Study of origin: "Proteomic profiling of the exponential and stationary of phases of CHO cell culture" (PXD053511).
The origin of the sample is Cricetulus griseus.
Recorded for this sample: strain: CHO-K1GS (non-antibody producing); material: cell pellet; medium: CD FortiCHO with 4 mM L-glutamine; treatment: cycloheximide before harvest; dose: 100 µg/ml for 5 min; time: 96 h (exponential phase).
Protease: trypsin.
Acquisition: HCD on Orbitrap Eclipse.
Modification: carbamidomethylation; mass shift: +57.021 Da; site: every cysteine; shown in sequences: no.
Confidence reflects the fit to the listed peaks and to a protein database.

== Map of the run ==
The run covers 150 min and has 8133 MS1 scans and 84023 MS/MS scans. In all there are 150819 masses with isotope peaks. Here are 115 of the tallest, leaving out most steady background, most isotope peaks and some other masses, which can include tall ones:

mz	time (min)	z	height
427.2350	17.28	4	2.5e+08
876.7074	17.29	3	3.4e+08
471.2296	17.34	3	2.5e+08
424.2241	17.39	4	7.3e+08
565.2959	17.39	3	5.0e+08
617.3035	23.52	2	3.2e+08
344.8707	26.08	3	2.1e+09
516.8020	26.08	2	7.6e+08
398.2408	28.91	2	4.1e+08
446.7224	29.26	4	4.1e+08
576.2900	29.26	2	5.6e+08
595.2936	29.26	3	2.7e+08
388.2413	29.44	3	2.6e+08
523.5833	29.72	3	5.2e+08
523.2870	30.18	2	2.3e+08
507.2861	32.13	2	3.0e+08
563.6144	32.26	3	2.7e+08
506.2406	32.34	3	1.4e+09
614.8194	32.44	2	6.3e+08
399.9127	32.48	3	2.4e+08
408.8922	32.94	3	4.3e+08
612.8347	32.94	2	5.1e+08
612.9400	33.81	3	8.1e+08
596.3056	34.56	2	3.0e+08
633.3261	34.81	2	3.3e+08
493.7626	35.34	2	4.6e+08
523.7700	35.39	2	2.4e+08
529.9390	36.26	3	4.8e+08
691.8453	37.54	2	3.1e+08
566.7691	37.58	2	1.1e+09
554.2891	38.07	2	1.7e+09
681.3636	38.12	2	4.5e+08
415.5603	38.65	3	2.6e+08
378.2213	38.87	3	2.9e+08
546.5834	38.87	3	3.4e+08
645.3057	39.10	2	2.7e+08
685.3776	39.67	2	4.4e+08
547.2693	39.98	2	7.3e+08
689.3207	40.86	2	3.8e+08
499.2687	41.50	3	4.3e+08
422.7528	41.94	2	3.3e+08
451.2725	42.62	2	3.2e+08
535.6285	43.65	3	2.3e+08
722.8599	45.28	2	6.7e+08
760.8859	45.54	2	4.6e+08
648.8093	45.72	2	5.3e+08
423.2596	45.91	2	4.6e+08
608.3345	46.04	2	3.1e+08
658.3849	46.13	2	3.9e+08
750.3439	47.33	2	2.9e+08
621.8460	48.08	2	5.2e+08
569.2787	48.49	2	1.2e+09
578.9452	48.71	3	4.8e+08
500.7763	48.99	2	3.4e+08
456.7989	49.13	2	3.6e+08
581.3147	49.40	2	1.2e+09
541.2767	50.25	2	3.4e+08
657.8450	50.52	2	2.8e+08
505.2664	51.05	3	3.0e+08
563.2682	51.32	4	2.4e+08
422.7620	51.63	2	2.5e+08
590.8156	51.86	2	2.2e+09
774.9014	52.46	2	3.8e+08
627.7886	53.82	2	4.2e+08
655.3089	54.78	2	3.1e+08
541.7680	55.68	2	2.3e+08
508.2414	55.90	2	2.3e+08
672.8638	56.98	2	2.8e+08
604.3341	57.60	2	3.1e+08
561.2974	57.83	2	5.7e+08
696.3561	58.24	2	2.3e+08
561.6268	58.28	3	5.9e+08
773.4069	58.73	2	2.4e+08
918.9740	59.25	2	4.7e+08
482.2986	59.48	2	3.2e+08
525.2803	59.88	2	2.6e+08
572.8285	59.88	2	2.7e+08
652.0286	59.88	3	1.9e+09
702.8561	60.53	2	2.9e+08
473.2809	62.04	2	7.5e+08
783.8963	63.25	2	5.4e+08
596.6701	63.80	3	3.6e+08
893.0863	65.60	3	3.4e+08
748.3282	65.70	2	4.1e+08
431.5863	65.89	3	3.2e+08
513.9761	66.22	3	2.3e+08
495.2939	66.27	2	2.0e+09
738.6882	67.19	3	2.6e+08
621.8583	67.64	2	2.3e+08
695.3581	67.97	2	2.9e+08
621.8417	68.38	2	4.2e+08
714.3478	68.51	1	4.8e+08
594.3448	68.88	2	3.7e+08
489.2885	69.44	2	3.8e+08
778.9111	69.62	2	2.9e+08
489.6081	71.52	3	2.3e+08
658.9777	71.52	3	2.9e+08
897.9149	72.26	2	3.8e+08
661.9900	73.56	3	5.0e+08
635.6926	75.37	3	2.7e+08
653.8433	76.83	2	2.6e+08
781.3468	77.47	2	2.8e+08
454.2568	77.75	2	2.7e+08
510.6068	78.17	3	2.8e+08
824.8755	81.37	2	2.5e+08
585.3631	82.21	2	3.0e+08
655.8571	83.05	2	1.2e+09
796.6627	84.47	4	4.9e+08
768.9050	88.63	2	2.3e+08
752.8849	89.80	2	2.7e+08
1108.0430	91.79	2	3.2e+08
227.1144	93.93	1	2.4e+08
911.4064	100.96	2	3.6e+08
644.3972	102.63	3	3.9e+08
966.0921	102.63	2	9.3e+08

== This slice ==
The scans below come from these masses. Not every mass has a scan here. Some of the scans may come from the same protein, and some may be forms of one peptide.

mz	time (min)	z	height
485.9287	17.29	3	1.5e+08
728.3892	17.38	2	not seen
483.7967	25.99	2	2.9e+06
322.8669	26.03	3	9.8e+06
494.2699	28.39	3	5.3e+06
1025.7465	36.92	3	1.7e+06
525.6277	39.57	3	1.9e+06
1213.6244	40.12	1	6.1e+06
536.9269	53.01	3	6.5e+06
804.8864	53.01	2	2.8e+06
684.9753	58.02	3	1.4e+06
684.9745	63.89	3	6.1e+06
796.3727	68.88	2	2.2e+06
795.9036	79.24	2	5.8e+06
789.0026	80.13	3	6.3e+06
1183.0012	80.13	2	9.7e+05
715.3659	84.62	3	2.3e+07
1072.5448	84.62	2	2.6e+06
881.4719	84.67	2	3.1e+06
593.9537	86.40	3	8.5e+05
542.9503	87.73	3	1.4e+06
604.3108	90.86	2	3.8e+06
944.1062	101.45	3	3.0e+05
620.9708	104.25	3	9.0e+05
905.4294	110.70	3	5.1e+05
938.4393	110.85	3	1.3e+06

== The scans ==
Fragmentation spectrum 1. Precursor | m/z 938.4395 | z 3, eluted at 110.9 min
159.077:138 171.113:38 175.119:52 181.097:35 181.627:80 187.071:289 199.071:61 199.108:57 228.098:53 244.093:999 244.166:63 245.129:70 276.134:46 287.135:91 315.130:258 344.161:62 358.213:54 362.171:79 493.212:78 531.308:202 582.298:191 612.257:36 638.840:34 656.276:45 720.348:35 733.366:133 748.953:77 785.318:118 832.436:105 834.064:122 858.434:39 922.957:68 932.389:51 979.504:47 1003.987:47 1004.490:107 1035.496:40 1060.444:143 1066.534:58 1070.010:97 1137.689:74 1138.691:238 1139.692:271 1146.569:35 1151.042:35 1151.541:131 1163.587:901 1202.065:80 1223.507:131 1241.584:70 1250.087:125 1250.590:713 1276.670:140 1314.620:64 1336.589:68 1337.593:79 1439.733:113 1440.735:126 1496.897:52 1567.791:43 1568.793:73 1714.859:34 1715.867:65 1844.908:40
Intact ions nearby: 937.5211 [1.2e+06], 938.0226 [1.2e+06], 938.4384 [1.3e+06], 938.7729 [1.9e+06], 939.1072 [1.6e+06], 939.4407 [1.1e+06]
Ion assignments: 244.17 (y2 +PK); 531.31 (y4 +MR); 733.37 (y6 +SD); 832.44 (y7 +V); 979.50 (y8 +F); 1066.53 (y9 +S); 1163.59 (y10 +P); 582.30 (y10 2+); 1276.67 (y11 +L); 638.84 (y11 2+); 1439.73 (y12 +Y); 1567.79 (y13 +Q); 1714.86 (y14 +F); 1003.99 (y16 2+ +YE); 1151.04 (y18 2+ +YM); 1250.09 (y20 2+ +PT); 187.07 (b2 +DA); 244.09 (b3 +G); 315.13 (b4 +A); 1146.57 (y10-NH3); 1241.58 (y20-NH3 2+); 159.08 (a2); 287.14 (a4); 171.11 (internal PT-CO); 181.10 (internal PT-H2O); 199.11 (internal PT); 276.13 (internal FQ); 344.16 (internal PTY-H2O); 362.17 (internal PTY); 493.21 (internal PTYM); 656.28 (internal PTYMY); 785.32 (internal PTYMYE); 1004.49 (y16 2+ M+1); 1440.74 (y12 M+1); 1568.79 (y13 M+1); 1715.87 (y14 M+1)
Leading candidate: DAGAPTYMYEFQYLPSFVSDMRPK
How sure: very strong, 99%
Runners-up: nothing close

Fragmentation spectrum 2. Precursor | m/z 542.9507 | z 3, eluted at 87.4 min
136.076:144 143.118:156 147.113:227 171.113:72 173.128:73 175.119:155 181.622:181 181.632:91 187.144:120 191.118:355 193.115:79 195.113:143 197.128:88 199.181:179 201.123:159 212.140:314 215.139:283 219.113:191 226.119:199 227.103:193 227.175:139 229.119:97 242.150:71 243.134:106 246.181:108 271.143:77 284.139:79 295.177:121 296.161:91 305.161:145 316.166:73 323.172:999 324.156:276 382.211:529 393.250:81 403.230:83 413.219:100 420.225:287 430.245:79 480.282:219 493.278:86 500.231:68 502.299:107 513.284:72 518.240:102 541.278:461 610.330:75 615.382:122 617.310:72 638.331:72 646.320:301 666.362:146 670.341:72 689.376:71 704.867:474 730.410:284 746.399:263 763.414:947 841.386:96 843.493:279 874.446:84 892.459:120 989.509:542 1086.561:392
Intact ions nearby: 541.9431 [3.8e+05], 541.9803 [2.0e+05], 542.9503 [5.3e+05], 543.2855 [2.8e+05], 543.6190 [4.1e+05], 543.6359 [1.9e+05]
Ion assignments: 147.11 (y1 +K); 246.18 (y2 +V); 393.25 (y3 +F); 197.13 (y3 2+); 480.28 (y4 +S); 666.36 (y5 +W); 763.41 (y6 +P); 382.21 (y6 2+); 892.46 (y7 +E); 989.51 (y8 +P); 1086.56 (y9 +P); 704.87 (y12 2+ +PPQ); 219.11 (b2 +FA); 316.17 (b3 +P); 413.22 (b4 +P); 541.28 (b5 +Q); 638.33 (b6 +P); 874.45 (y7-H2O); 191.12 (a2); 513.28 (a5); 195.11 (internal PP); 226.12 (internal PQ); 227.10 (internal PE); 284.14 (internal PW); 323.17 (internal PPQ); 324.16 (internal PPE); 420.23 (internal PPQP); 518.24 (internal PWSF); 617.31 (internal PWSFV); 646.32 (internal PPQPPE)
Leading candidate: FAPPQPPEPWSFVK
How sure: very strong, 99%
Runners-up: nothing close

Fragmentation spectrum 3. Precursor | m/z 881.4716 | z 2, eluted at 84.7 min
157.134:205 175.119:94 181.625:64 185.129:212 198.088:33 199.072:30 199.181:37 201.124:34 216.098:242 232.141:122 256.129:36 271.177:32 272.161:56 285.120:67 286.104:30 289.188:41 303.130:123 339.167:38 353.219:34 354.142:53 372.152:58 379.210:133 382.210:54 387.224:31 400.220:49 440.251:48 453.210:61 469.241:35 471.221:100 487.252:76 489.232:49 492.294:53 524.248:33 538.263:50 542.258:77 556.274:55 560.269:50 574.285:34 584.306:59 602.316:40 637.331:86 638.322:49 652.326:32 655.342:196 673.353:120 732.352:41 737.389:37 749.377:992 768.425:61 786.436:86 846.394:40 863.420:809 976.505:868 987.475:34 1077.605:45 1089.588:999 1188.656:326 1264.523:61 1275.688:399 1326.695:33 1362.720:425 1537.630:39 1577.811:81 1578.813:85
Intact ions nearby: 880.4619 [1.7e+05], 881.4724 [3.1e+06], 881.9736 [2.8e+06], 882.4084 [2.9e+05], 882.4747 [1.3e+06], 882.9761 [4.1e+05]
Ion assignments: 175.12 (y1 +R); 232.14 (y2 +G); 379.21 (y3 +F); 492.29 (y4 +L); 652.33 (y5 +C); 749.38 (y6 +P); 863.42 (y7 +N); 976.51 (y8 +L); 1089.59 (y9 +I); 1188.66 (y10 +V); 1275.69 (y11 +S); 1362.72 (y12 +S); 1577.81 (y14 +SQ); 185.13 (b2 +AI); 272.16 (b3 +S); 400.22 (b4 +Q); 487.25 (b5 +S); 574.29 (b6 +S); 673.35 (b7 +V); 786.44 (b8 +I); 732.35 (y6-NH3); 846.39 (y7-NH3); 382.21 (b4-H2O); 469.24 (b5-H2O); 556.27 (b6-H2O); 655.34 (b7-H2O); 768.43 (b8-H2O); 157.13 (a2); 198.09 (internal SQ-H2O); 201.12 (internal IS); 216.10 (internal SQ); 285.12 (internal SQS-H2O); 303.13 (internal SQS); 387.22 (internal SSVI); 1578.81 (y14 M+1)
Leading candidate: AISQSSVILNPCLFGR
How sure: very strong, 99%
Runners-up: nothing close

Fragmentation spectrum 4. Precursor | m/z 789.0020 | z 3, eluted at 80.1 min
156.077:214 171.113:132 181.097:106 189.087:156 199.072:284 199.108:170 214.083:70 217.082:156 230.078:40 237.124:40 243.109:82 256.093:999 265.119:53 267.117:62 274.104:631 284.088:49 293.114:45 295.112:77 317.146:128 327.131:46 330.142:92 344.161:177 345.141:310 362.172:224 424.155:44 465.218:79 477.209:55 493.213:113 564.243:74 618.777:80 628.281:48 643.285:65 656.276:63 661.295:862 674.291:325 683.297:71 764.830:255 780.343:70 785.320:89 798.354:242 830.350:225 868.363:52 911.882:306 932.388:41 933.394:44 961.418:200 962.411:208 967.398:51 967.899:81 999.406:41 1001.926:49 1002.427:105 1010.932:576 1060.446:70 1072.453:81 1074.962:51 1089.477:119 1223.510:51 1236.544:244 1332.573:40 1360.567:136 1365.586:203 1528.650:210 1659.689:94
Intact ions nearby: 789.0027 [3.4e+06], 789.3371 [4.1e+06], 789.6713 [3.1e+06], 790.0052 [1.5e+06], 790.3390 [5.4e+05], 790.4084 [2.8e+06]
Ion assignments: 156.08 (y1 +H); 243.11 (y2 +S); 330.14 (y3 +S); 477.21 (y4 +F); 564.24 (y5 +S); 661.30 (y6 +P); 798.35 (y7 +H); 961.42 (y8 +Y); 1089.48 (y9 +Q); 1236.54 (y10 +F); 618.78 (y10 2+); 1365.59 (y11 +E); 683.30 (y11 2+); 1528.65 (y12 +Y); 764.83 (y12 2+); 1659.69 (y13 +M); 830.35 (y13 2+); 911.88 (y14 2+ +Y); 962.41 (y15 2+ +T); 1010.93 (y16 2+ +P); 1074.96 (y18 2+ +GA); 217.08 (b2 +DT); 274.10 (b3 +G); 345.14 (b4 +A); 643.29 (y6-H2O); 780.34 (y7-H2O); 1072.45 (y9-NH3); 674.29 (y11-H2O 2+); 1001.93 (y16-H2O 2+); 1002.43 (y16-NH3 2+); 199.07 (b2-H2O); 256.09 (b3-H2O); 327.13 (b4-H2O); 189.09 (a2); 317.15 (a4); 171.11 (internal PT-CO); 181.10 (internal PT-H2O); 199.11 (internal PT); 237.12 (internal TY-CO); 265.12 (internal TY); 267.12 (internal YM-CO); 293.11 (internal YE); 295.11 (internal YM); 344.16 (internal PTY-H2O); 362.17 (internal PTY); 424.16 (internal MYE); 493.21 (internal PTYM); 656.28 (internal PTYMY); 785.32 (internal PTYMYE)
Leading candidate: DTGAPTYMYEFQYHPSFSSH
How sure: very strong, 99%
Runners-up: nothing close

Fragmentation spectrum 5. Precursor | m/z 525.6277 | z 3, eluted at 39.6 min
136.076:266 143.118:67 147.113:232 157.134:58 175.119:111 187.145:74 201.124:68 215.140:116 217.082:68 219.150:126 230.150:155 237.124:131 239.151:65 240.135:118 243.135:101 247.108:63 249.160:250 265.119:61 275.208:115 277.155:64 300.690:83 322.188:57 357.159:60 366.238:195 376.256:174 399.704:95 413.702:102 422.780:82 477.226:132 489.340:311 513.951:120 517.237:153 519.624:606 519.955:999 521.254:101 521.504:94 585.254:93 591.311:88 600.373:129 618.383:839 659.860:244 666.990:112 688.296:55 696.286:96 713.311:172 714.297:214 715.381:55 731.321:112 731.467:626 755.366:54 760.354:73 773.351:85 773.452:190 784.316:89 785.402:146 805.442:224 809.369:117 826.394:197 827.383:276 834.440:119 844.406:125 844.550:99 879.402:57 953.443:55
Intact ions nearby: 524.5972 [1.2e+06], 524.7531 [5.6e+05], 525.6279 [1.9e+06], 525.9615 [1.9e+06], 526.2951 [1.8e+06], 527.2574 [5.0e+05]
Ion assignments: 147.11 (y1 +K); 275.21 (y2 +K); 376.26 (y3 +T); 489.34 (y4 +I); 618.38 (y5 +E); 731.47 (y6 +L); 366.24 (y6 2+); 844.55 (y7 +L); 422.78 (y7 2+); 659.86 (y11 2+); 731.32 (b6); 844.41 (b7 +L); 600.37 (y5-H2O); 300.69 (y5-H2O 2+); 239.15 (b2-H2O); 240.14 (b2-NH3); 585.25 (b5-NH3); 713.31 (b6-H2O); 714.30 (b6-NH3); 357.16 (b6-H2O 2+); 826.39 (b7-H2O); 827.38 (b7-NH3); 413.70 (b7-H2O 2+); 591.31 (b10-H2O 2+); 519.62 (precursor-H2O 3+); 519.96 (precursor-NH3 3+); 187.15 (internal IT-CO); 215.14 (internal IT); 230.15 (internal KT); 243.14 (internal EL)
Leading candidate: QKTEDELLEITKK
How sure: very strong, 99%
Runners-up: nothing close

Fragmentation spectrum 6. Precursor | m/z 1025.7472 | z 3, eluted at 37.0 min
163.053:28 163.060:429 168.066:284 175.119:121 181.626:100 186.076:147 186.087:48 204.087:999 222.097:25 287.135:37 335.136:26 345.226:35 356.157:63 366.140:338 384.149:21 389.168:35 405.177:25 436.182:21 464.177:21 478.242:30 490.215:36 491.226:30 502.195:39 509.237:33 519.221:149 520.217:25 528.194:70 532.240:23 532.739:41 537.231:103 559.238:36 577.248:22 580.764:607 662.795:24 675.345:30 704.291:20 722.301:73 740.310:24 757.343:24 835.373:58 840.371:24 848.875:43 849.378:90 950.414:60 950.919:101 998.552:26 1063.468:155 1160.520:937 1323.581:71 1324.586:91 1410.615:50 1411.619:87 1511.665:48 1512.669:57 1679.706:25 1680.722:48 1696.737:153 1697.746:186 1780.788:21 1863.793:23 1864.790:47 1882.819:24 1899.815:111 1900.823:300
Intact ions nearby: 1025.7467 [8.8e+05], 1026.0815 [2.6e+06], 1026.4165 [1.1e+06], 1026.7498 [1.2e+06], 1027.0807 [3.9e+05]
Ion assignments: 175.12 (y1 +R); 345.23 (y3 +AV); 675.35 (y6 +SQD); 835.37 (y7 +C); 1063.47 (y9 +PM); 532.24 (y9 2+); 1160.52 (y10 +P); 580.76 (y10 2+); 1323.58 (y11 +Y); 1410.62 (y12 +S); 1511.67 (y13 +T); 186.09 (b2 +NA); 287.14 (b3 +T); 537.23 (b5 +SY); 356.16 (b4-H2O); 519.22 (b5-H2O); 509.24 (a5); 168.07 (HexNAc-2H2O oxonium); 186.08 (HexNAc-H2O oxonium); 204.09 (HexNAc oxonium); 366.14 (HexHexNAc oxonium); 528.19 (Hex2HexNAc oxonium); 848.88 (Y0 2+); 950.41 (Y1 2+); 1696.74 (Y0); 1899.82 (Y1); 950.92 (Y1 2+ M+1); 1324.59 (y11 M+1); 1512.67 (y13 M+1); 1697.75 (Y0 M+1)
Leading candidate: N[Glycan:HexNAc2Hex6]ATSYPPMCSQDAVR
How sure: strong, 90%
Runners-up: nothing close

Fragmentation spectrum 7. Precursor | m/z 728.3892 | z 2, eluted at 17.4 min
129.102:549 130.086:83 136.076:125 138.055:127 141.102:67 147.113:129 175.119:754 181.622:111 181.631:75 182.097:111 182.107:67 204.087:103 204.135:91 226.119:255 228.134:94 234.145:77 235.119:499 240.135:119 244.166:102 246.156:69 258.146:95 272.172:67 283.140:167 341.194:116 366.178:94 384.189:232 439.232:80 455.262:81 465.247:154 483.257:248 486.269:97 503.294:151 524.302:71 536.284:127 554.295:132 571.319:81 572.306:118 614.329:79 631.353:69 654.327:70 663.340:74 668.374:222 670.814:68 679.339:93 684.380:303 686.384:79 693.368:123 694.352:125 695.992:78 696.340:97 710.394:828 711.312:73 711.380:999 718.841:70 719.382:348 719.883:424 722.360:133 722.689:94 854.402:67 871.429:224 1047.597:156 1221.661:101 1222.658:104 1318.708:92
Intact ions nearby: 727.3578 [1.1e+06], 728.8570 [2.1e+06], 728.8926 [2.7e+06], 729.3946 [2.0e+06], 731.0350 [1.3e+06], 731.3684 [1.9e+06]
Ion assignments: 147.11 (y1 +K); 204.14 (y2 +G); 341.19 (y3 +H); 1047.60 (y10); 524.30 (y10 2+); 1221.66 (y12 +SS); 1318.71 (y13 +P); 235.12 (b2 +HP); 129.10 (y1-H2O); 130.09 (y1-NH3); 719.38 (precursor-H2O 2+); 719.88 (precursor-NH3 2+); 1222.66 (y12 M+1)
Leading candidate: HPSSPPVVNTVHGK
How sure: moderate, 80%
Runners-up: nothing close

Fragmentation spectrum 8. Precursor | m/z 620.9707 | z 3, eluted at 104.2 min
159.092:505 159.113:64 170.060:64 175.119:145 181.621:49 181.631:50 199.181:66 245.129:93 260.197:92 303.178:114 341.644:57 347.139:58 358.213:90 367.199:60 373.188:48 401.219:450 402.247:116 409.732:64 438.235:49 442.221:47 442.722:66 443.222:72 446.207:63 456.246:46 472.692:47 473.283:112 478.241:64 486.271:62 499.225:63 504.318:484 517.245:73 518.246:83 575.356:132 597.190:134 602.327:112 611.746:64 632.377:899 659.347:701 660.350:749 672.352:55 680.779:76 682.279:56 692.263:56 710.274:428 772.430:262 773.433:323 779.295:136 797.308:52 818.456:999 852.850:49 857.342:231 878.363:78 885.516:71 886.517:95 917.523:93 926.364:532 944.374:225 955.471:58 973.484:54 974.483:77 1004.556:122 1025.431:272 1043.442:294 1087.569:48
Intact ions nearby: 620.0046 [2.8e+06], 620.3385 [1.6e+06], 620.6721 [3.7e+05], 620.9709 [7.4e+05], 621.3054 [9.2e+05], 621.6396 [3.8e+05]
Ion assignments: 260.20 (y2 +LK); 504.32 (y4 +PF); 575.36 (y5 +A); 632.38 (y6 +G); 818.46 (y7 +W); 409.73 (y7 2+); 917.52 (y8 +V); 1004.56 (y9 +S); 597.19 (b6); 710.27 (b7 +L); 857.34 (b8 +F); 944.37 (b9 +S); 472.69 (b9 2+); 1043.44 (b10 +V); 401.22 (y7-NH3 2+); 692.26 (b7-H2O); 926.36 (b9-H2O); 1025.43 (b10-H2O); 682.28 (a7); 245.13 (internal PF); 358.21 (internal PFL); 373.19 (internal SVW); 159.09 (immonium W)
Leading candidate: GDHGDDLFSVWGAPFLK
How sure: very strong, 99%
Runners-up: nothing close
Apparently also in the isolation window: MSQVAPSLSALIGEAVGAR, charge 3, m/z 619.67; its peaks: 175.12 (y1); 303.18 (y3); 347.14 (b3); 402.25 (y4); 446.21 (b4); 473.28 (y5); 517.25 (b5); 602.33 (y6); 659.35 (y7); 772.43 (y8); 885.52 (y9)

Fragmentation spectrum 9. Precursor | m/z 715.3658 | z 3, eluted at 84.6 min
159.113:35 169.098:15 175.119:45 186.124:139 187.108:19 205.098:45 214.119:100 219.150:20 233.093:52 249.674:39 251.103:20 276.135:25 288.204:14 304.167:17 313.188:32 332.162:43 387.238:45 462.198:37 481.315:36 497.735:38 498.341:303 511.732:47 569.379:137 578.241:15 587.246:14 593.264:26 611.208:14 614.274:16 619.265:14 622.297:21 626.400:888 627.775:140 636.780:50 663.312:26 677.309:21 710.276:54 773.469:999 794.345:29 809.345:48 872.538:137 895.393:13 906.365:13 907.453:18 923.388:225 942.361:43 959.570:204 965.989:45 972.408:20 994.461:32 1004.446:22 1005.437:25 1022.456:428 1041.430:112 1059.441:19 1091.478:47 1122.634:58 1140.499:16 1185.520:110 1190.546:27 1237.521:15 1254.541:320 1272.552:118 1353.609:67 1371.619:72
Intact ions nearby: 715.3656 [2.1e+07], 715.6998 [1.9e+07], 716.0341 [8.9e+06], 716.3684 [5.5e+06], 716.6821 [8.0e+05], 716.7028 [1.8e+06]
Ion assignments: 175.12 (y1 +R); 288.20 (y2 +L); 498.34 (y4 +PI); 249.67 (y4 2+); 569.38 (y5 +A); 626.40 (y6 +G); 773.47 (y7 +F); 387.24 (y7 2+); 872.54 (y8 +V); 959.57 (y9 +S); 1122.63 (y10 +Y); 965.99 (y18 2+); 214.12 (b2 +NV); 313.19 (b3 +V); 622.30 (b6 +GDH); 794.35 (b8 +GD); 923.39 (b9 +E); 462.20 (b9 2+); 1022.46 (b10 +V); 511.73 (b10 2+); 1185.52 (b11 +Y); 593.26 (b11 2+); 1272.55 (b12 +S); 636.78 (b12 2+); 1371.62 (b13 +V); 481.32 (y4-NH3); 907.45 (y17-H2O 2+); 906.37 (b9-NH3); 1004.45 (b10-H2O); 1005.44 (b10-NH3); 1254.54 (b12-H2O); 627.78 (b12-H2O 2+); 1353.61 (b13-H2O); 677.31 (b13-H2O 2+); 186.12 (a2); 895.39 (a9); 994.46 (a10); 159.11 (internal SV-CO); 169.10 (internal AP); 187.11 (internal SV); 205.10 (internal FG); 233.09 (internal YS-H2O); 251.10 (internal YS); 276.14 (internal FGA); 304.17 (internal VFG)
Leading candidate: NVVGDHGDEVYSVFGAPILR
How sure: very strong, 99%
Runners-up: nothing close

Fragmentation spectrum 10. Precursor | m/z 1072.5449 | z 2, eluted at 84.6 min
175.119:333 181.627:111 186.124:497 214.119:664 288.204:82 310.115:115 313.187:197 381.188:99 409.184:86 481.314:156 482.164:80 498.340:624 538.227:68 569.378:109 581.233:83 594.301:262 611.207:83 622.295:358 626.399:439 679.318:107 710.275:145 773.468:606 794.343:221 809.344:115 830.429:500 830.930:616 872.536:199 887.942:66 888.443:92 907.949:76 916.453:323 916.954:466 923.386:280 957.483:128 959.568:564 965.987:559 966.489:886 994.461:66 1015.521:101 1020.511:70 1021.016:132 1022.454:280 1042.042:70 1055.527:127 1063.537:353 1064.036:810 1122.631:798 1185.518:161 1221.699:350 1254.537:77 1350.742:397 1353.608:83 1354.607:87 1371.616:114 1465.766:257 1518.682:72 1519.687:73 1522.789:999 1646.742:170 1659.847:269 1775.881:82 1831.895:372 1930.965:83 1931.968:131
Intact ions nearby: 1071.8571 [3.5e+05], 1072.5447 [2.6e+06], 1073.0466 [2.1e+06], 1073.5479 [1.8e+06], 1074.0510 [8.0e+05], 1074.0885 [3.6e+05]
The same neutral mass as scan 9, in a different charge state and at about the same time. Recurring here: scan 9's y4, y5, y6, y7, y8, y9, y10 and y18 2+.
Ion assignments: 175.12 (y1 +R); 288.20 (y2 +L); 498.34 (y4 +PI); 569.38 (y5 +A); 626.40 (y6 +G); 773.47 (y7 +F); 872.54 (y8 +V); 959.57 (y9 +S); 1122.63 (y10 +Y); 1221.70 (y11 +V); 1350.74 (y12 +E); 1465.77 (y13 +D); 1522.79 (y14 +G); 1659.85 (y15 +H); 830.43 (y15 2+); 887.94 (y16 2+ +D); 1831.90 (y17 +G); 916.45 (y17 2+); 1930.97 (y18 +V); 965.99 (y18 2+); 1015.52 (y19 2+ +V); 214.12 (b2 +NV); 313.19 (b3 +V); 622.30 (b6 +GDH); 679.32 (b7 +G); 794.34 (b8 +D); 923.39 (b9 +E); 1022.45 (b10 +V); 1185.52 (b11 +Y); 1371.62 (b13 +SV); 1518.68 (b14 +F); 1646.74 (b16 +GA); 481.31 (y4-NH3); 1254.54 (b12-H2O); 1353.61 (b13-H2O); 186.12 (a2); 594.30 (a6); 994.46 (a10); 1063.54 (precursor-H2O 2+); 1064.04 (precursor-NH3 2+); 310.12 (internal GDH); 409.18 (internal VGDH); 830.93 (y15 2+ M+1); 888.44 (y16 2+ M+1); 916.95 (y17 2+ M+1); 966.49 (y18 2+ M+1); 1354.61 (b13-H2O M+1); 1519.69 (b14 M+1); 1931.97 (y18 M+1)
Leading candidate: NVVGDHGDEVYSVFGAPILR
How sure: very strong, 99%
Runners-up: nothing close

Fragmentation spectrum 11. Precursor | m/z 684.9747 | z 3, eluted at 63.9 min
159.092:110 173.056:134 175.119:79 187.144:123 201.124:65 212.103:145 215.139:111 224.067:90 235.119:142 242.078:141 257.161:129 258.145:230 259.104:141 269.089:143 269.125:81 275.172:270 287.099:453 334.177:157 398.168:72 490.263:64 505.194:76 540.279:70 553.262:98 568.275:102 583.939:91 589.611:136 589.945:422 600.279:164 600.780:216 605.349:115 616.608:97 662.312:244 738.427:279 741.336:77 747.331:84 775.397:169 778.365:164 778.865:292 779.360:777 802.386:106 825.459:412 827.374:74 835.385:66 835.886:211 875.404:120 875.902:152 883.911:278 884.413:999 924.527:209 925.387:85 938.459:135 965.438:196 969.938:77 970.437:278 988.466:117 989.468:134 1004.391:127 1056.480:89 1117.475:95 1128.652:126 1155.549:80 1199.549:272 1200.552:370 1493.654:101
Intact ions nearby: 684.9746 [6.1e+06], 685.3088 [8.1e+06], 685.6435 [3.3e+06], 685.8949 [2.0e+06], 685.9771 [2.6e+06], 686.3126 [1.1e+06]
Ion assignments: 275.17 (y2 +QK); 553.26 (y4 +YD); 779.36 (y6 +PE); 965.44 (y7 +W); 1199.55 (y9 +PH); 600.28 (y9 2+); 778.37 (y13 2+); 835.39 (y14 2+ +N); 883.91 (y15 2+ +P); 589.61 (y15 3+); 173.06 (b2 +N[Deamidated]G); 287.10 (b3 +N); 257.16 (y2-H2O); 258.15 (y2-NH3); 741.34 (y12-NH3 2+); 875.40 (y15-NH3 2+); 269.09 (b3-H2O); 259.10 (a3); 269.13 (internal GNP); 398.17 (internal PNGE); 505.19 (internal PEYD); 568.28 (internal PNGEGL); 159.09 (immonium W); 600.78 (y9 2+ M+1); 778.87 (y13 2+ M+1); 875.90 (y15-NH3 2+ M+1); 1200.55 (y9 M+1)
Leading candidate: N[Deamidated]GNPNGEGLPHWPEYDQK
How sure: strong, 85%
Runners-up: NGN[Deamidated]PNGEGLPHWPEYDQK [very weak, 10%]

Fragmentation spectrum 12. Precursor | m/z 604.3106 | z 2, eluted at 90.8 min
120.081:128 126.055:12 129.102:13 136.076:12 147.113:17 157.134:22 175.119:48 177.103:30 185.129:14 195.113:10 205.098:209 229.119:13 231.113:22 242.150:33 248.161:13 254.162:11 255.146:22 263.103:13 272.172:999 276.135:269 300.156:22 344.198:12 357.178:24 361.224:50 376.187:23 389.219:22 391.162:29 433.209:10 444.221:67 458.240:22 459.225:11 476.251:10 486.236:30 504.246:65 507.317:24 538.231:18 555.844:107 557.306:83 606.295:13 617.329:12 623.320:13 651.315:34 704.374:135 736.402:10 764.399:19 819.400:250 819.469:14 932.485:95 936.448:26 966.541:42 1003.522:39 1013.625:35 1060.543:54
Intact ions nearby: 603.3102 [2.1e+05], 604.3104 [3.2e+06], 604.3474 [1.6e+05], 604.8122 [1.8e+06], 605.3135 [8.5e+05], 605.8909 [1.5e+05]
Ion assignments: 175.12 (y1 +R); 272.17 (y2 +P); 444.22 (y4 +GD); 557.31 (y5 +L); 704.37 (y6 +F); 819.40 (y7 +D); 932.49 (y8 +L); 1003.52 (y9 +A); 1060.54 (y10 +G); 205.10 (b2 +FG); 276.14 (b3 +A); 389.22 (b4 +L); 504.25 (b5 +D); 651.32 (b6 +F); 764.40 (b7 +L); 936.45 (b9 +GD); 254.16 (y2-H2O); 255.15 (y2-NH3); 486.24 (b5-H2O); 177.10 (a2); 361.22 (a4); 476.25 (a5); 623.32 (a6); 736.40 (a7); 157.13 (internal AL-CO); 185.13 (internal AL); 229.12 (internal LD); 242.15 (internal GAL); 263.10 (internal DF); 300.16 (internal ALD); 357.18 (internal GALD); 376.19 (internal LDF); 433.21 (internal DFLG); 120.08 (immonium F)
Leading candidate: FGALDFLGDPR
How sure: very strong, 99%
Runners-up: nothing close

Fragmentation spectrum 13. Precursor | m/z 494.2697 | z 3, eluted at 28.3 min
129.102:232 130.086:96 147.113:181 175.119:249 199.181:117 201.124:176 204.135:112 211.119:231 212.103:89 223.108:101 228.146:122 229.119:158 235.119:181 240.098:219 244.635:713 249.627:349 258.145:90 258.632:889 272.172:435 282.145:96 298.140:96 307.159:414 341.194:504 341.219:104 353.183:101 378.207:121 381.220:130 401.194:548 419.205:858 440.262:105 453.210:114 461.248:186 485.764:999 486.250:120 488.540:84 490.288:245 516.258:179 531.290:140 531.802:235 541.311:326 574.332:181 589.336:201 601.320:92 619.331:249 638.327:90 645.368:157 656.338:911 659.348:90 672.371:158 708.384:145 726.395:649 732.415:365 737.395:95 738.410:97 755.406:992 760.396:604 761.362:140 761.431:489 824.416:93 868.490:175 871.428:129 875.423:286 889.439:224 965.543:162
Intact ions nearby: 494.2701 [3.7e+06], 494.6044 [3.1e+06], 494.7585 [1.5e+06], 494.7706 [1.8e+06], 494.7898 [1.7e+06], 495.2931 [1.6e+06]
Ion assignments: 147.11 (y1 +K); 204.14 (y2 +G); 341.19 (y3 +H); 440.26 (y4 +V); 541.31 (y5 +T); 656.34 (y6 +D); 755.41 (y7 +V); 378.21 (y7 2+); 868.49 (y8 +I); 965.54 (y9 +P); 531.80 (y10 2+ +P); 672.37 (y13 2+ +PPS); 235.12 (b2 +HP); 419.21 (b4 +PS); 516.26 (b5 +P); 258.63 (b5 2+); 307.16 (b6 2+ +P); 726.40 (b7 +I); 129.10 (y1-H2O); 130.09 (y1-NH3); 638.33 (y6-H2O); 737.40 (y7-H2O); 401.19 (b4-H2O); 249.63 (b5-H2O 2+); 708.38 (b7-H2O); 201.12 (internal TV); 282.15 (internal PPS); 453.21 (internal DTVH); 589.34 (internal PPSPPI)
Leading candidate: HPPSPPIVDTVHGK
How sure: very strong, 99%
Runners-up: nothing close

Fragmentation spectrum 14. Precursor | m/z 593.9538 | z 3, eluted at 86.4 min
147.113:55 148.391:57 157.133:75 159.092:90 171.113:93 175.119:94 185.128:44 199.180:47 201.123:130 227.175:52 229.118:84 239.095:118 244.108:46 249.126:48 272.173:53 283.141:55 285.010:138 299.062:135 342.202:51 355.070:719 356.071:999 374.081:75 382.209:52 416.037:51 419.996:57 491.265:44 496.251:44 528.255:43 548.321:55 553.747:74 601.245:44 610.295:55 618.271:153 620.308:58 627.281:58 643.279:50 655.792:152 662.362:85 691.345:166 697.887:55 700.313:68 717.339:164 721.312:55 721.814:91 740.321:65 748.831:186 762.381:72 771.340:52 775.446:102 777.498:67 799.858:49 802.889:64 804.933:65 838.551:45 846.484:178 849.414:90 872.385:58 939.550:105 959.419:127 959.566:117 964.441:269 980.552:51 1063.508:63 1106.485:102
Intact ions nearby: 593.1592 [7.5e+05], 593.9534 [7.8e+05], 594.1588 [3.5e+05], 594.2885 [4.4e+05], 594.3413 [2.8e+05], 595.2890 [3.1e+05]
Ion assignments: 175.12 (y1 +R); 528.26 (y4 +EHS); 643.28 (y5 +D); 771.34 (y6 +Q); 872.39 (y7 +T); 959.42 (y8 +S); 1106.49 (y9 +F); 553.75 (y9 2+); 627.28 (y10 2+ +F); 655.79 (y11 2+ +G); 748.83 (y12 2+ +W); 171.11 (b2 +LG); 618.27 (y10-H2O 2+); 740.32 (y12-NH3 2+); 159.09 (immonium W)
Leading candidate: LGIWGFFSTQDEHSR
How sure: very strong, 99%
Runners-up: nothing close
Apparently also in the isolation window: DIIALNPLYR, charge 2, m/z 594.35; its peaks: 229.12 (b2); 342.20 (b3); 548.32 (y4); 662.36 (y5); 775.45 (y6); 846.48 (y7); 959.57 (y8)

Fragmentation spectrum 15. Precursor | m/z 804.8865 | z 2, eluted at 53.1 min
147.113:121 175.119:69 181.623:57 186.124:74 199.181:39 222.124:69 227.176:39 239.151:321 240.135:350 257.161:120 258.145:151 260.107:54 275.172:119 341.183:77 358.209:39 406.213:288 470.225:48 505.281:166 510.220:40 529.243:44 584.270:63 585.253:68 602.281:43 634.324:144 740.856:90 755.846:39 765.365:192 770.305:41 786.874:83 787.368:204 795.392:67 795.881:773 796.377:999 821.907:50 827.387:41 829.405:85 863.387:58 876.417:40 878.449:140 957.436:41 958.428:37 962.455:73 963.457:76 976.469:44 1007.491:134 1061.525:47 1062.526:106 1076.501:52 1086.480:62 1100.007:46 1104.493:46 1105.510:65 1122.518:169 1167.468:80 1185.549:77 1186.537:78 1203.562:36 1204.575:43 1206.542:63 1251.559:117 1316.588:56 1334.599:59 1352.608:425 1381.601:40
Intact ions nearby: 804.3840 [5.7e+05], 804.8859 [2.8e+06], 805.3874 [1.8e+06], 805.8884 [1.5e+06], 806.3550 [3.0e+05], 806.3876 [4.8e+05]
Ion assignments: 147.11 (y1 +K); 275.17 (y2 +Q); 406.21 (y3 +M); 505.28 (y4 +V); 634.32 (y5 +E); 765.37 (y6 +M); 878.45 (y7 +L); 1007.49 (y8 +E); 1122.52 (y9 +D); 1251.56 (y10 +E); 1352.61 (y11 +T); 740.86 (y12 2+ +K); 257.16 (b2 +QK); 358.21 (b3 +T); 602.28 (b5 +ED); 1104.49 (b9); 1203.56 (b10 +V); 1334.60 (b11 +M); 258.15 (y2-NH3); 239.15 (b2-H2O); 240.14 (b2-NH3); 341.18 (b3-NH3); 470.23 (b4-NH3); 584.27 (b5-H2O); 585.25 (b5-NH3); 827.39 (b7-NH3); 957.44 (b8-H2O); 958.43 (b8-NH3); 1086.48 (b9-H2O); 1185.55 (b10-H2O); 1186.54 (b10-NH3); 1316.59 (b11-H2O); 1076.50 (a9); 795.88 (precursor-H2O 2+); 796.38 (precursor-NH3 2+); 260.11 (internal MQ); 1204.58 (b10 M+1)
Leading candidate: QKTEDELMEVMQK
How sure: very strong, 99%
Runners-up: nothing close

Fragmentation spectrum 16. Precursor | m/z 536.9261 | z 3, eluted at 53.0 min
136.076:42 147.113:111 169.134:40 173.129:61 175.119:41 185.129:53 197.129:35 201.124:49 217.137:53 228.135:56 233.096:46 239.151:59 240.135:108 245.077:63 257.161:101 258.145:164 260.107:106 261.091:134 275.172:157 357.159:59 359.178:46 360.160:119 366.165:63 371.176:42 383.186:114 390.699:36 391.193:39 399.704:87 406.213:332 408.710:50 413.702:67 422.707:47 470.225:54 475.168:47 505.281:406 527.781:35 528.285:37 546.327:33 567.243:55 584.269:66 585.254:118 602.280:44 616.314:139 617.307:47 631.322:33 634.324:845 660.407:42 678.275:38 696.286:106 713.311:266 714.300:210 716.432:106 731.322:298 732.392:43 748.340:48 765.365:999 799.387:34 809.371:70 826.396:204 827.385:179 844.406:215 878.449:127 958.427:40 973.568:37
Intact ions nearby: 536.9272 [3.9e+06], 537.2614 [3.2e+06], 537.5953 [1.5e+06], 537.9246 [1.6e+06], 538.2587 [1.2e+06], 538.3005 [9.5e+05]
The same neutral mass as scan 15, at another charge and at about the same time. The peaks in common include scan 15's b5, y1, y2, y3, y4, y5, y6 and y7.
Ion assignments: 147.11 (y1 +K); 275.17 (y2 +Q); 406.21 (y3 +M); 505.28 (y4 +V); 634.32 (y5 +E); 765.37 (y6 +M); 383.19 (y6 2+); 878.45 (y7 +L); 257.16 (b2 +QK); 602.28 (b5 +TED); 731.32 (b6 +E); 366.17 (b6 2+); 844.41 (b7 +L); 422.71 (b7 2+); 258.15 (y2-NH3); 616.31 (y5-H2O); 748.34 (y6-NH3); 239.15 (b2-H2O); 240.14 (b2-NH3); 470.23 (b4-NH3); 584.27 (b5-H2O); 585.25 (b5-NH3); 713.31 (b6-H2O); 714.30 (b6-NH3); 357.16 (b6-H2O 2+); 826.40 (b7-H2O); 827.39 (b7-NH3); 413.70 (b7-H2O 2+); 958.43 (b8-NH3); 233.10 (internal ME-CO); 245.08 (internal ED); 260.11 (internal MQ); 261.09 (internal ME); 359.18 (internal VMQ); 360.16 (internal MEV); 475.17 (internal TEDE)
Leading candidate: QKTEDELMEVMQK
How sure: very strong, 99%
Runners-up: nothing close

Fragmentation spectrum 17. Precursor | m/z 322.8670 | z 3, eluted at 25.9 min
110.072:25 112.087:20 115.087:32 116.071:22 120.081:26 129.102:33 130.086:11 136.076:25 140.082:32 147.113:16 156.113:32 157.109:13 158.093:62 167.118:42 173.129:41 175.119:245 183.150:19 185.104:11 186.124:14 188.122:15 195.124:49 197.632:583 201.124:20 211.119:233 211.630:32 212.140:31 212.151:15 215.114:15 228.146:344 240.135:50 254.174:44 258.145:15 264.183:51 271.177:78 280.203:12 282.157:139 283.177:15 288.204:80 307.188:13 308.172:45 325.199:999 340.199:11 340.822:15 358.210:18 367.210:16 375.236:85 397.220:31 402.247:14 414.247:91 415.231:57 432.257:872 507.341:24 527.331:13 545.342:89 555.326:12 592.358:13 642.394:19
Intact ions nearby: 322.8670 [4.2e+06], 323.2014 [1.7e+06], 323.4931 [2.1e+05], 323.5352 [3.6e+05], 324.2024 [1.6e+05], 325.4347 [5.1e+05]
Ion assignments: 175.12 (y1 +R); 288.20 (y2 +L); 375.24 (y3 +S); 188.12 (y3 2+); 432.26 (y4 +G); 545.34 (y5 +L); 642.39 (y6 +P); 228.15 (b2 +AR); 325.20 (b3 +P); 211.63 (b4 2+ +P); 592.36 (b6 +LG); 340.20 (b7 2+ +S); 157.11 (y1-H2O); 158.09 (y1-NH3); 271.18 (y2-NH3); 358.21 (y3-NH3); 414.25 (y4-H2O); 415.23 (y4-NH3); 527.33 (y5-H2O); 211.12 (b2-NH3); 307.19 (b3-H2O); 308.17 (b3-NH3); 173.13 (internal SL-CO); 201.12 (internal SL); 240.14 (internal LGS-H2O); 258.15 (internal LGS); 112.09 (immonium R-NH3)
Leading candidate: ARPPLGSLR
How sure: very strong, 99%
Runners-up: nothing close

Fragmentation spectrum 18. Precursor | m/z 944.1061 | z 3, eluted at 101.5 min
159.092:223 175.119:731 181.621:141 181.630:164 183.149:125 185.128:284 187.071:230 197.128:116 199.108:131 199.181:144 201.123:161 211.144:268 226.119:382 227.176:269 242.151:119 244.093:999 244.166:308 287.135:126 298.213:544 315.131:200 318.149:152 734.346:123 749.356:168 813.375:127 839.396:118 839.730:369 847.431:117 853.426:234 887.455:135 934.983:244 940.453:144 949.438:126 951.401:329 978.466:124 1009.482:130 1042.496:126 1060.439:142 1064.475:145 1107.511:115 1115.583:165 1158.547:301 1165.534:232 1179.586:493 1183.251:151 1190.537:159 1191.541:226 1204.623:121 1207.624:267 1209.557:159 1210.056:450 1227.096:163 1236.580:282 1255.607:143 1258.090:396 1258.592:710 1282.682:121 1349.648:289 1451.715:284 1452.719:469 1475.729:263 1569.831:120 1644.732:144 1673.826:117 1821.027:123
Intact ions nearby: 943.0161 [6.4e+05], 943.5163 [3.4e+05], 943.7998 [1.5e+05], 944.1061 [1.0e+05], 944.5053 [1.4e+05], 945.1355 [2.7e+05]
Ion assignments: 244.17 (y2 +PK); 749.36 (y6); 1179.59 (y10); 1209.56 (y19 2+); 1258.09 (y20 2+ +P); 187.07 (b2 +DA); 244.09 (b3 +G); 315.13 (b4 +A); 978.47 (y8-NH3); 1115.58 (y10-CH4SO); 287.14 (a4); 226.12 (internal GAP); 1210.06 (y19 2+ M+1); 1258.59 (y20 2+ M+1)
Leading candidate: DAGAPTYMYEFQYLPSFVSDM[Oxidation]RPK as its M+1 isotope
How sure: moderate, 80%
Runners-up: DAGAPTYMYEFQYLPSFVSDMRP[Oxidation]K as its M+1 isotope [very weak, 5%]

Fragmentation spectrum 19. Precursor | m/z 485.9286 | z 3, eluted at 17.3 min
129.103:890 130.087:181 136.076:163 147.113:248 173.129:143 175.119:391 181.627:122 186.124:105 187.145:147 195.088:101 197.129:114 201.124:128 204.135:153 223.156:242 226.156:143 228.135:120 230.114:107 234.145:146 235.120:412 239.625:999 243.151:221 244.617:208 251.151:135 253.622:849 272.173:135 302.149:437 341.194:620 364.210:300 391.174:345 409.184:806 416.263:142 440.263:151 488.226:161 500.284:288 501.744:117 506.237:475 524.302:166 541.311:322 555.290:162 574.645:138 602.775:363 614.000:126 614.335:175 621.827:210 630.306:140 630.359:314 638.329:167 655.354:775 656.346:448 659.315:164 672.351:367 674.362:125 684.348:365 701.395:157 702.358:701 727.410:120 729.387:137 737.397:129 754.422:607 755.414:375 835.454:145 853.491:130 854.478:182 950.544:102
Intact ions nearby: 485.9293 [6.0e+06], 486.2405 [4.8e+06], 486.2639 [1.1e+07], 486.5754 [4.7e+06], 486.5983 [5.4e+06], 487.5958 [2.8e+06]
Ion assignments: 147.11 (y1 +K); 204.14 (y2 +G); 341.19 (y3 +H); 440.26 (y4 +V); 541.31 (y5 +T); 655.35 (y6 +N); 754.42 (y7 +V); 853.49 (y8 +V); 950.54 (y9 +P); 524.30 (y10 2+ +P); 235.12 (b2 +HP); 409.18 (b4 +SS); 506.24 (b5 +P); 253.62 (b5 2+); 302.15 (b6 2+ +P); 702.36 (b7 +V); 129.10 (y1-H2O); 130.09 (y1-NH3); 186.12 (y2-H2O); 638.33 (y6-NH3); 737.40 (y7-NH3); 391.17 (b4-H2O); 488.23 (b5-H2O); 244.62 (b5-H2O 2+); 684.35 (b7-H2O); 674.36 (a7); 173.13 (internal TV-CO); 195.09 (internal HG); 197.13 (internal PV); 201.12 (internal TV)
Leading candidate: HPSSPPVVNTVHGK
How sure: very strong, 99%
Runners-up: nothing close

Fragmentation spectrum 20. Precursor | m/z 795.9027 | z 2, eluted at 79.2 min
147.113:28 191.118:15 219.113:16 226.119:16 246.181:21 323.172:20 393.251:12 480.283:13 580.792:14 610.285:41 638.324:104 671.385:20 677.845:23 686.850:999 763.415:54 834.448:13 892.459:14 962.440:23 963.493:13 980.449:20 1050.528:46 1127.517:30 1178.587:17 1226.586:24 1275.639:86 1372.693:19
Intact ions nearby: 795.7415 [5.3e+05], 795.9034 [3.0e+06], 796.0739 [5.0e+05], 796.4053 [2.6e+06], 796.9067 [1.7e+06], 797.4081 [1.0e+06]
Ion assignments: 147.11 (y1 +K); 246.18 (y2 +V); 393.25 (y3 +F); 480.28 (y4 +S); 763.42 (y6 +PW); 892.46 (y7 +E); 963.49 (y8 +A); 1050.53 (y9 +S); 1178.59 (y10 +Q); 1275.64 (y11 +P); 638.32 (y11 2+); 1372.69 (y12 +P); 686.85 (y12 2+); 219.11 (b2 +FA); 580.79 (y10-H2O 2+); 677.85 (y12-H2O 2+); 191.12 (a2); 226.12 (internal PQ); 323.17 (internal PPQ); 610.29 (internal PPQSAE)
Leading candidate: FAPPQSAEPWSFVK
How sure: very strong, 99%
Runners-up: nothing close

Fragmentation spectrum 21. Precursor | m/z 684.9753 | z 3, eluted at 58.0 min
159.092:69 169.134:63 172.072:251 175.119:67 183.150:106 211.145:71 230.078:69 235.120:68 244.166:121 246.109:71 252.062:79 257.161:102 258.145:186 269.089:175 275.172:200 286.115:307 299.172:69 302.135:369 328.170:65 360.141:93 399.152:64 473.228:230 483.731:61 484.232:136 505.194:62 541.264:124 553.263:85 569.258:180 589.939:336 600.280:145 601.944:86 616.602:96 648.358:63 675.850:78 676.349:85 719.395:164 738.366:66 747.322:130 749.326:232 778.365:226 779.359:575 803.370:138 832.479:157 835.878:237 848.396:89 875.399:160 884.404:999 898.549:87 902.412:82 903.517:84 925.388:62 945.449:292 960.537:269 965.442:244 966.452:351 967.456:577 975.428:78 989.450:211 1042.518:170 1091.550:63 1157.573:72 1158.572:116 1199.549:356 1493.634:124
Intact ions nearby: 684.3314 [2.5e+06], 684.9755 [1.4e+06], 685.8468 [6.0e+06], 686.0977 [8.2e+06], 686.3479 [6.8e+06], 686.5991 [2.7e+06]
The same precursor as scan 11, but 6 min earlier. A modification may sit on another residue here, which would move the fragments between the two sites. Shared peaks include that scan's y2, y4, y6, y7, y9, y9 2+ and y13 2+.
Ion assignments: 275.17 (y2 +QK); 553.26 (y4 +YD); 779.36 (y6 +PE); 965.44 (y7 +W); 1199.55 (y9 +PH); 600.28 (y9 2+); 778.37 (y13 2+); 835.88 (y14 2+ +N[Deamidated]); 884.40 (y15 2+ +P); 589.94 (y15 3+); 172.07 (b2 +NG); 286.12 (b3 +N); 257.16 (y2-H2O); 258.15 (y2-NH3); 875.40 (y15-H2O 2+); 269.09 (b3-NH3); 399.15 (internal PN[Deamidated]GE); 505.19 (internal PEYD); 569.26 (internal PN[Deamidated]GEGL); 159.09 (immonium W)
Leading candidate: NGNPN[Deamidated]GEGLPHWPEYDQK
How sure: very strong, 99%
Runners-up: nothing close

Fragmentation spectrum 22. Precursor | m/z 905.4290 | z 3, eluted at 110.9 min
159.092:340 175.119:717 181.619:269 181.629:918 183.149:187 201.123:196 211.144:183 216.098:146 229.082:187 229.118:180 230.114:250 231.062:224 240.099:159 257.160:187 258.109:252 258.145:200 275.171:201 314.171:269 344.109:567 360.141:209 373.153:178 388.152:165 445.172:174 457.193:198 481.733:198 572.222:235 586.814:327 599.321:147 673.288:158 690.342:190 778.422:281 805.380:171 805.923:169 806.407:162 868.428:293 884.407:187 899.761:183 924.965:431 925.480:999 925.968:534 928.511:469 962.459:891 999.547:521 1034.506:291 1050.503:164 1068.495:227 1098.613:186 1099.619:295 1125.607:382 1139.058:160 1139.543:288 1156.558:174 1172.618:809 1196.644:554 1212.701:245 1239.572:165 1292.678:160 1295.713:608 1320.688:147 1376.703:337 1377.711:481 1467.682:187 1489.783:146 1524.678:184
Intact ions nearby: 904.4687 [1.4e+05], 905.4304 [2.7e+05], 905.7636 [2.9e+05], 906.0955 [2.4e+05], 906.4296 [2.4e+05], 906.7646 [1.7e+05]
Ion assignments: 275.17 (y2 +QK); 1172.62 (y10); 586.81 (y10 2+); 1376.70 (y12 +GF); 1489.78 (y13 +I); 924.97 (y16 2+ +PMM); 258.11 (b2 +QE); 257.16 (y2-H2O); 258.15 (y2-NH3); 240.10 (b2-H2O); 388.15 (b3-NH3); 445.17 (b4-NH3); 230.11 (a2); 899.76 (precursor-NH3 3+); 360.14 (internal MPM); 159.09 (immonium W); 1377.71 (y12 M+1)
Leading candidate: QEFGWSMPMMIGFPLSEDKLDQK
How sure: strong, 90%
Runners-up: nothing close

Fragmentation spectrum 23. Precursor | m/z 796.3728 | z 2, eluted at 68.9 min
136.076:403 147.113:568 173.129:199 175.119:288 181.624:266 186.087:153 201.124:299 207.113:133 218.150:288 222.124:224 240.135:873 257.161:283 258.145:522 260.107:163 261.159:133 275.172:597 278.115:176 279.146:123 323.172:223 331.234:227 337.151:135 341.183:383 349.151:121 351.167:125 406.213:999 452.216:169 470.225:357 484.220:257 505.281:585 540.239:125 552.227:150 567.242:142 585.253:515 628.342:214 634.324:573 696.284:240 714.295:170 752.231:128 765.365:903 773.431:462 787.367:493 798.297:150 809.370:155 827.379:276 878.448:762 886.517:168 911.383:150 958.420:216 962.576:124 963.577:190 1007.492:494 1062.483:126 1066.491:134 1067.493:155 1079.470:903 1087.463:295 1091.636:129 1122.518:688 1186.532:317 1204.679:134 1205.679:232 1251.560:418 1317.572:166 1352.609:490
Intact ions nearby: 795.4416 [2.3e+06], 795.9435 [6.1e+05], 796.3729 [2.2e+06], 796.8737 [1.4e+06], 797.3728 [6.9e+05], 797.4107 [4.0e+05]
Against scan 16, this peptide measures about 17.03 Da lighter. Shared peaks include that scan's y1, y2, y3, y4, y5, y6 and y7. Shifted by that mass: scan 16's b2 to 240.14, b5 to 585.25, b6 to 714.30, b7 to 827.38.
Ion assignments: 147.11 (y1 +K); 275.17 (y2 +Q); 406.21 (y3 +M); 505.28 (y4 +V); 634.32 (y5 +E); 765.37 (y6 +M); 878.45 (y7 +L); 1007.49 (y8 +E); 1122.52 (y9 +D); 1251.56 (y10 +E); 1352.61 (y11 +T); 240.14 (b2 +[Gln->pyro-Glu]-QK); 341.18 (b3 +T); 470.23 (b4 +E); 585.25 (b5 +D); 714.30 (b6 +E); 827.38 (b7 +L); 958.42 (b8 +M); 1087.46 (b9 +E); 1186.53 (b10 +V); 1317.57 (b11 +M); 257.16 (y2-H2O); 258.15 (y2-NH3); 222.12 (b2-H2O); 323.17 (b3-H2O); 452.22 (b4-H2O); 567.24 (b5-H2O); 696.28 (b6-H2O); 809.37 (b7-H2O); 787.37 (precursor-H2O 2+); 260.11 (internal MQ)
Leading candidate: [Gln->pyro-Glu]-QKTEDELMEVMQK
How sure: very strong, 99%
Runners-up: nothing close
Apparently also in the isolation window: FSGGYPALMDCMNK, charge 2, m/z 795.84; its peaks: 261.16 (y2); 349.15 (b4); 552.23 (y4); 798.30 (y6); 911.38 (y7); 1079.47 (y9)

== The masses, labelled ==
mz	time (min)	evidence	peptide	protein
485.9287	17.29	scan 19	HPSSPPVVNTVHGK	a variant or close relative of Liver carboxylesterase 1-like protein (A0A061IFE2)
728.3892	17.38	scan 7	HPSSPPVVNTVHGK (uncertain)	a variant or close relative of Liver carboxylesterase 1-like protein (A0A061IFE2), if the peptide is right
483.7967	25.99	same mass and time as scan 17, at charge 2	ARPPLGSLR	a variant or close relative of Liver carboxylesterase 1-like protein (A0A061IFE2)
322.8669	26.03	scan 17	ARPPLGSLR	a variant or close relative of Liver carboxylesterase 1-like protein (A0A061IFE2)
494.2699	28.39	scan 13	HPPSPPIVDTVHGK	Liver carboxylesterase 1-like protein (A0A061IFE2)
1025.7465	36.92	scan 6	N[Glycan:HexNAc2Hex6]ATSYPPMCSQDAVR	a variant or close relative of Liver carboxylesterase 1-like protein (A0A061IFE2)
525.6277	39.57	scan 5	QKTEDELLEITKK	Liver carboxylesterase 1-like protein (A0A061IFE2)
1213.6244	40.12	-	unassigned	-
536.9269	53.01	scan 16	QKTEDELMEVMQK	a variant or close relative of Liver carboxylesterase 1-like protein (A0A061IFE2)
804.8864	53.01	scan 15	QKTEDELMEVMQK	a variant or close relative of Liver carboxylesterase 1-like protein (A0A061IFE2)
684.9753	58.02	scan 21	NGNPN[Deamidated]GEGLPHWPEYDQK	Liver carboxylesterase 1-like protein (A0A061IFE2)
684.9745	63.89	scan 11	N[Deamidated]GNPNGEGLPHWPEYDQK (site uncertain)	Liver carboxylesterase 1-like protein (A0A061IFE2)
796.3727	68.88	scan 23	[Gln->pyro-Glu]-QKTEDELMEVMQK	a variant or close relative of Liver carboxylesterase 1-like protein (A0A061IFE2)
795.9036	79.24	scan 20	FAPPQSAEPWSFVK	Liver carboxylesterase 1-like protein (A0A061IFE2)
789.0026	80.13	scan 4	DTGAPTYMYEFQYHPSFSSH	a variant or close relative of Liver carboxylesterase 1-like protein (A0A061IFE2)
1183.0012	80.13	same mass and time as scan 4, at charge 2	DTGAPTYMYEFQYHPSFSSH	a variant or close relative of Liver carboxylesterase 1-like protein (A0A061IFE2)
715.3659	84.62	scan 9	NVVGDHGDEVYSVFGAPILR	a variant or close relative of Liver carboxylesterase 1-like protein (A0A061IFE2)
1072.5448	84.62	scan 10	NVVGDHGDEVYSVFGAPILR	a variant or close relative of Liver carboxylesterase 1-like protein (A0A061IFE2)
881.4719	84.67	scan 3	AISQSSVILNPCLFGR	Liver carboxylesterase 1-like protein (A0A061IFE2)
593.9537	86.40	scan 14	LGIWGFFSTQDEHSR	Liver carboxylesterase 1-like protein (A0A061IFE2)
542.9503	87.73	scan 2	FAPPQPPEPWSFVK	a variant or close relative of Liver carboxylesterase 1-like protein (A0A061IFE2)
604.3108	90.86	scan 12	FGALDFLGDPR	Liver carboxylesterase 1-like protein (A0A061IFE2)
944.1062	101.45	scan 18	DAGAPTYMYEFQYLPSFVSDM[Oxidation]RPK as its M+1 isotope (site uncertain)	Liver carboxylesterase 1-like protein (A0A061IFE2)
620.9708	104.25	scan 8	GDHGDDLFSVWGAPFLK	Liver carboxylesterase 1-like protein (A0A061IFE2)
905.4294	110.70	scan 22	QEFGWSMPMMIGFPLSEDKLDQK	Liver carboxylesterase 1-like protein (A0A061IFE2)
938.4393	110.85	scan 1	DAGAPTYMYEFQYLPSFVSDMRPK	Liver carboxylesterase 1-like protein (A0A061IFE2)

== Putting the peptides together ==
- Scans 1, 2, 3, 4, 5, 6, 8, 9, 10, 11, 12, 13, 14, 15, 16, 17, 18, 19, 20, 21, 22 and 23: 17 peptides of Liver carboxylesterase 1-like protein (H671_3g9583, A0A061IFE2) or of its close relatives. Scan 7 may belong here too.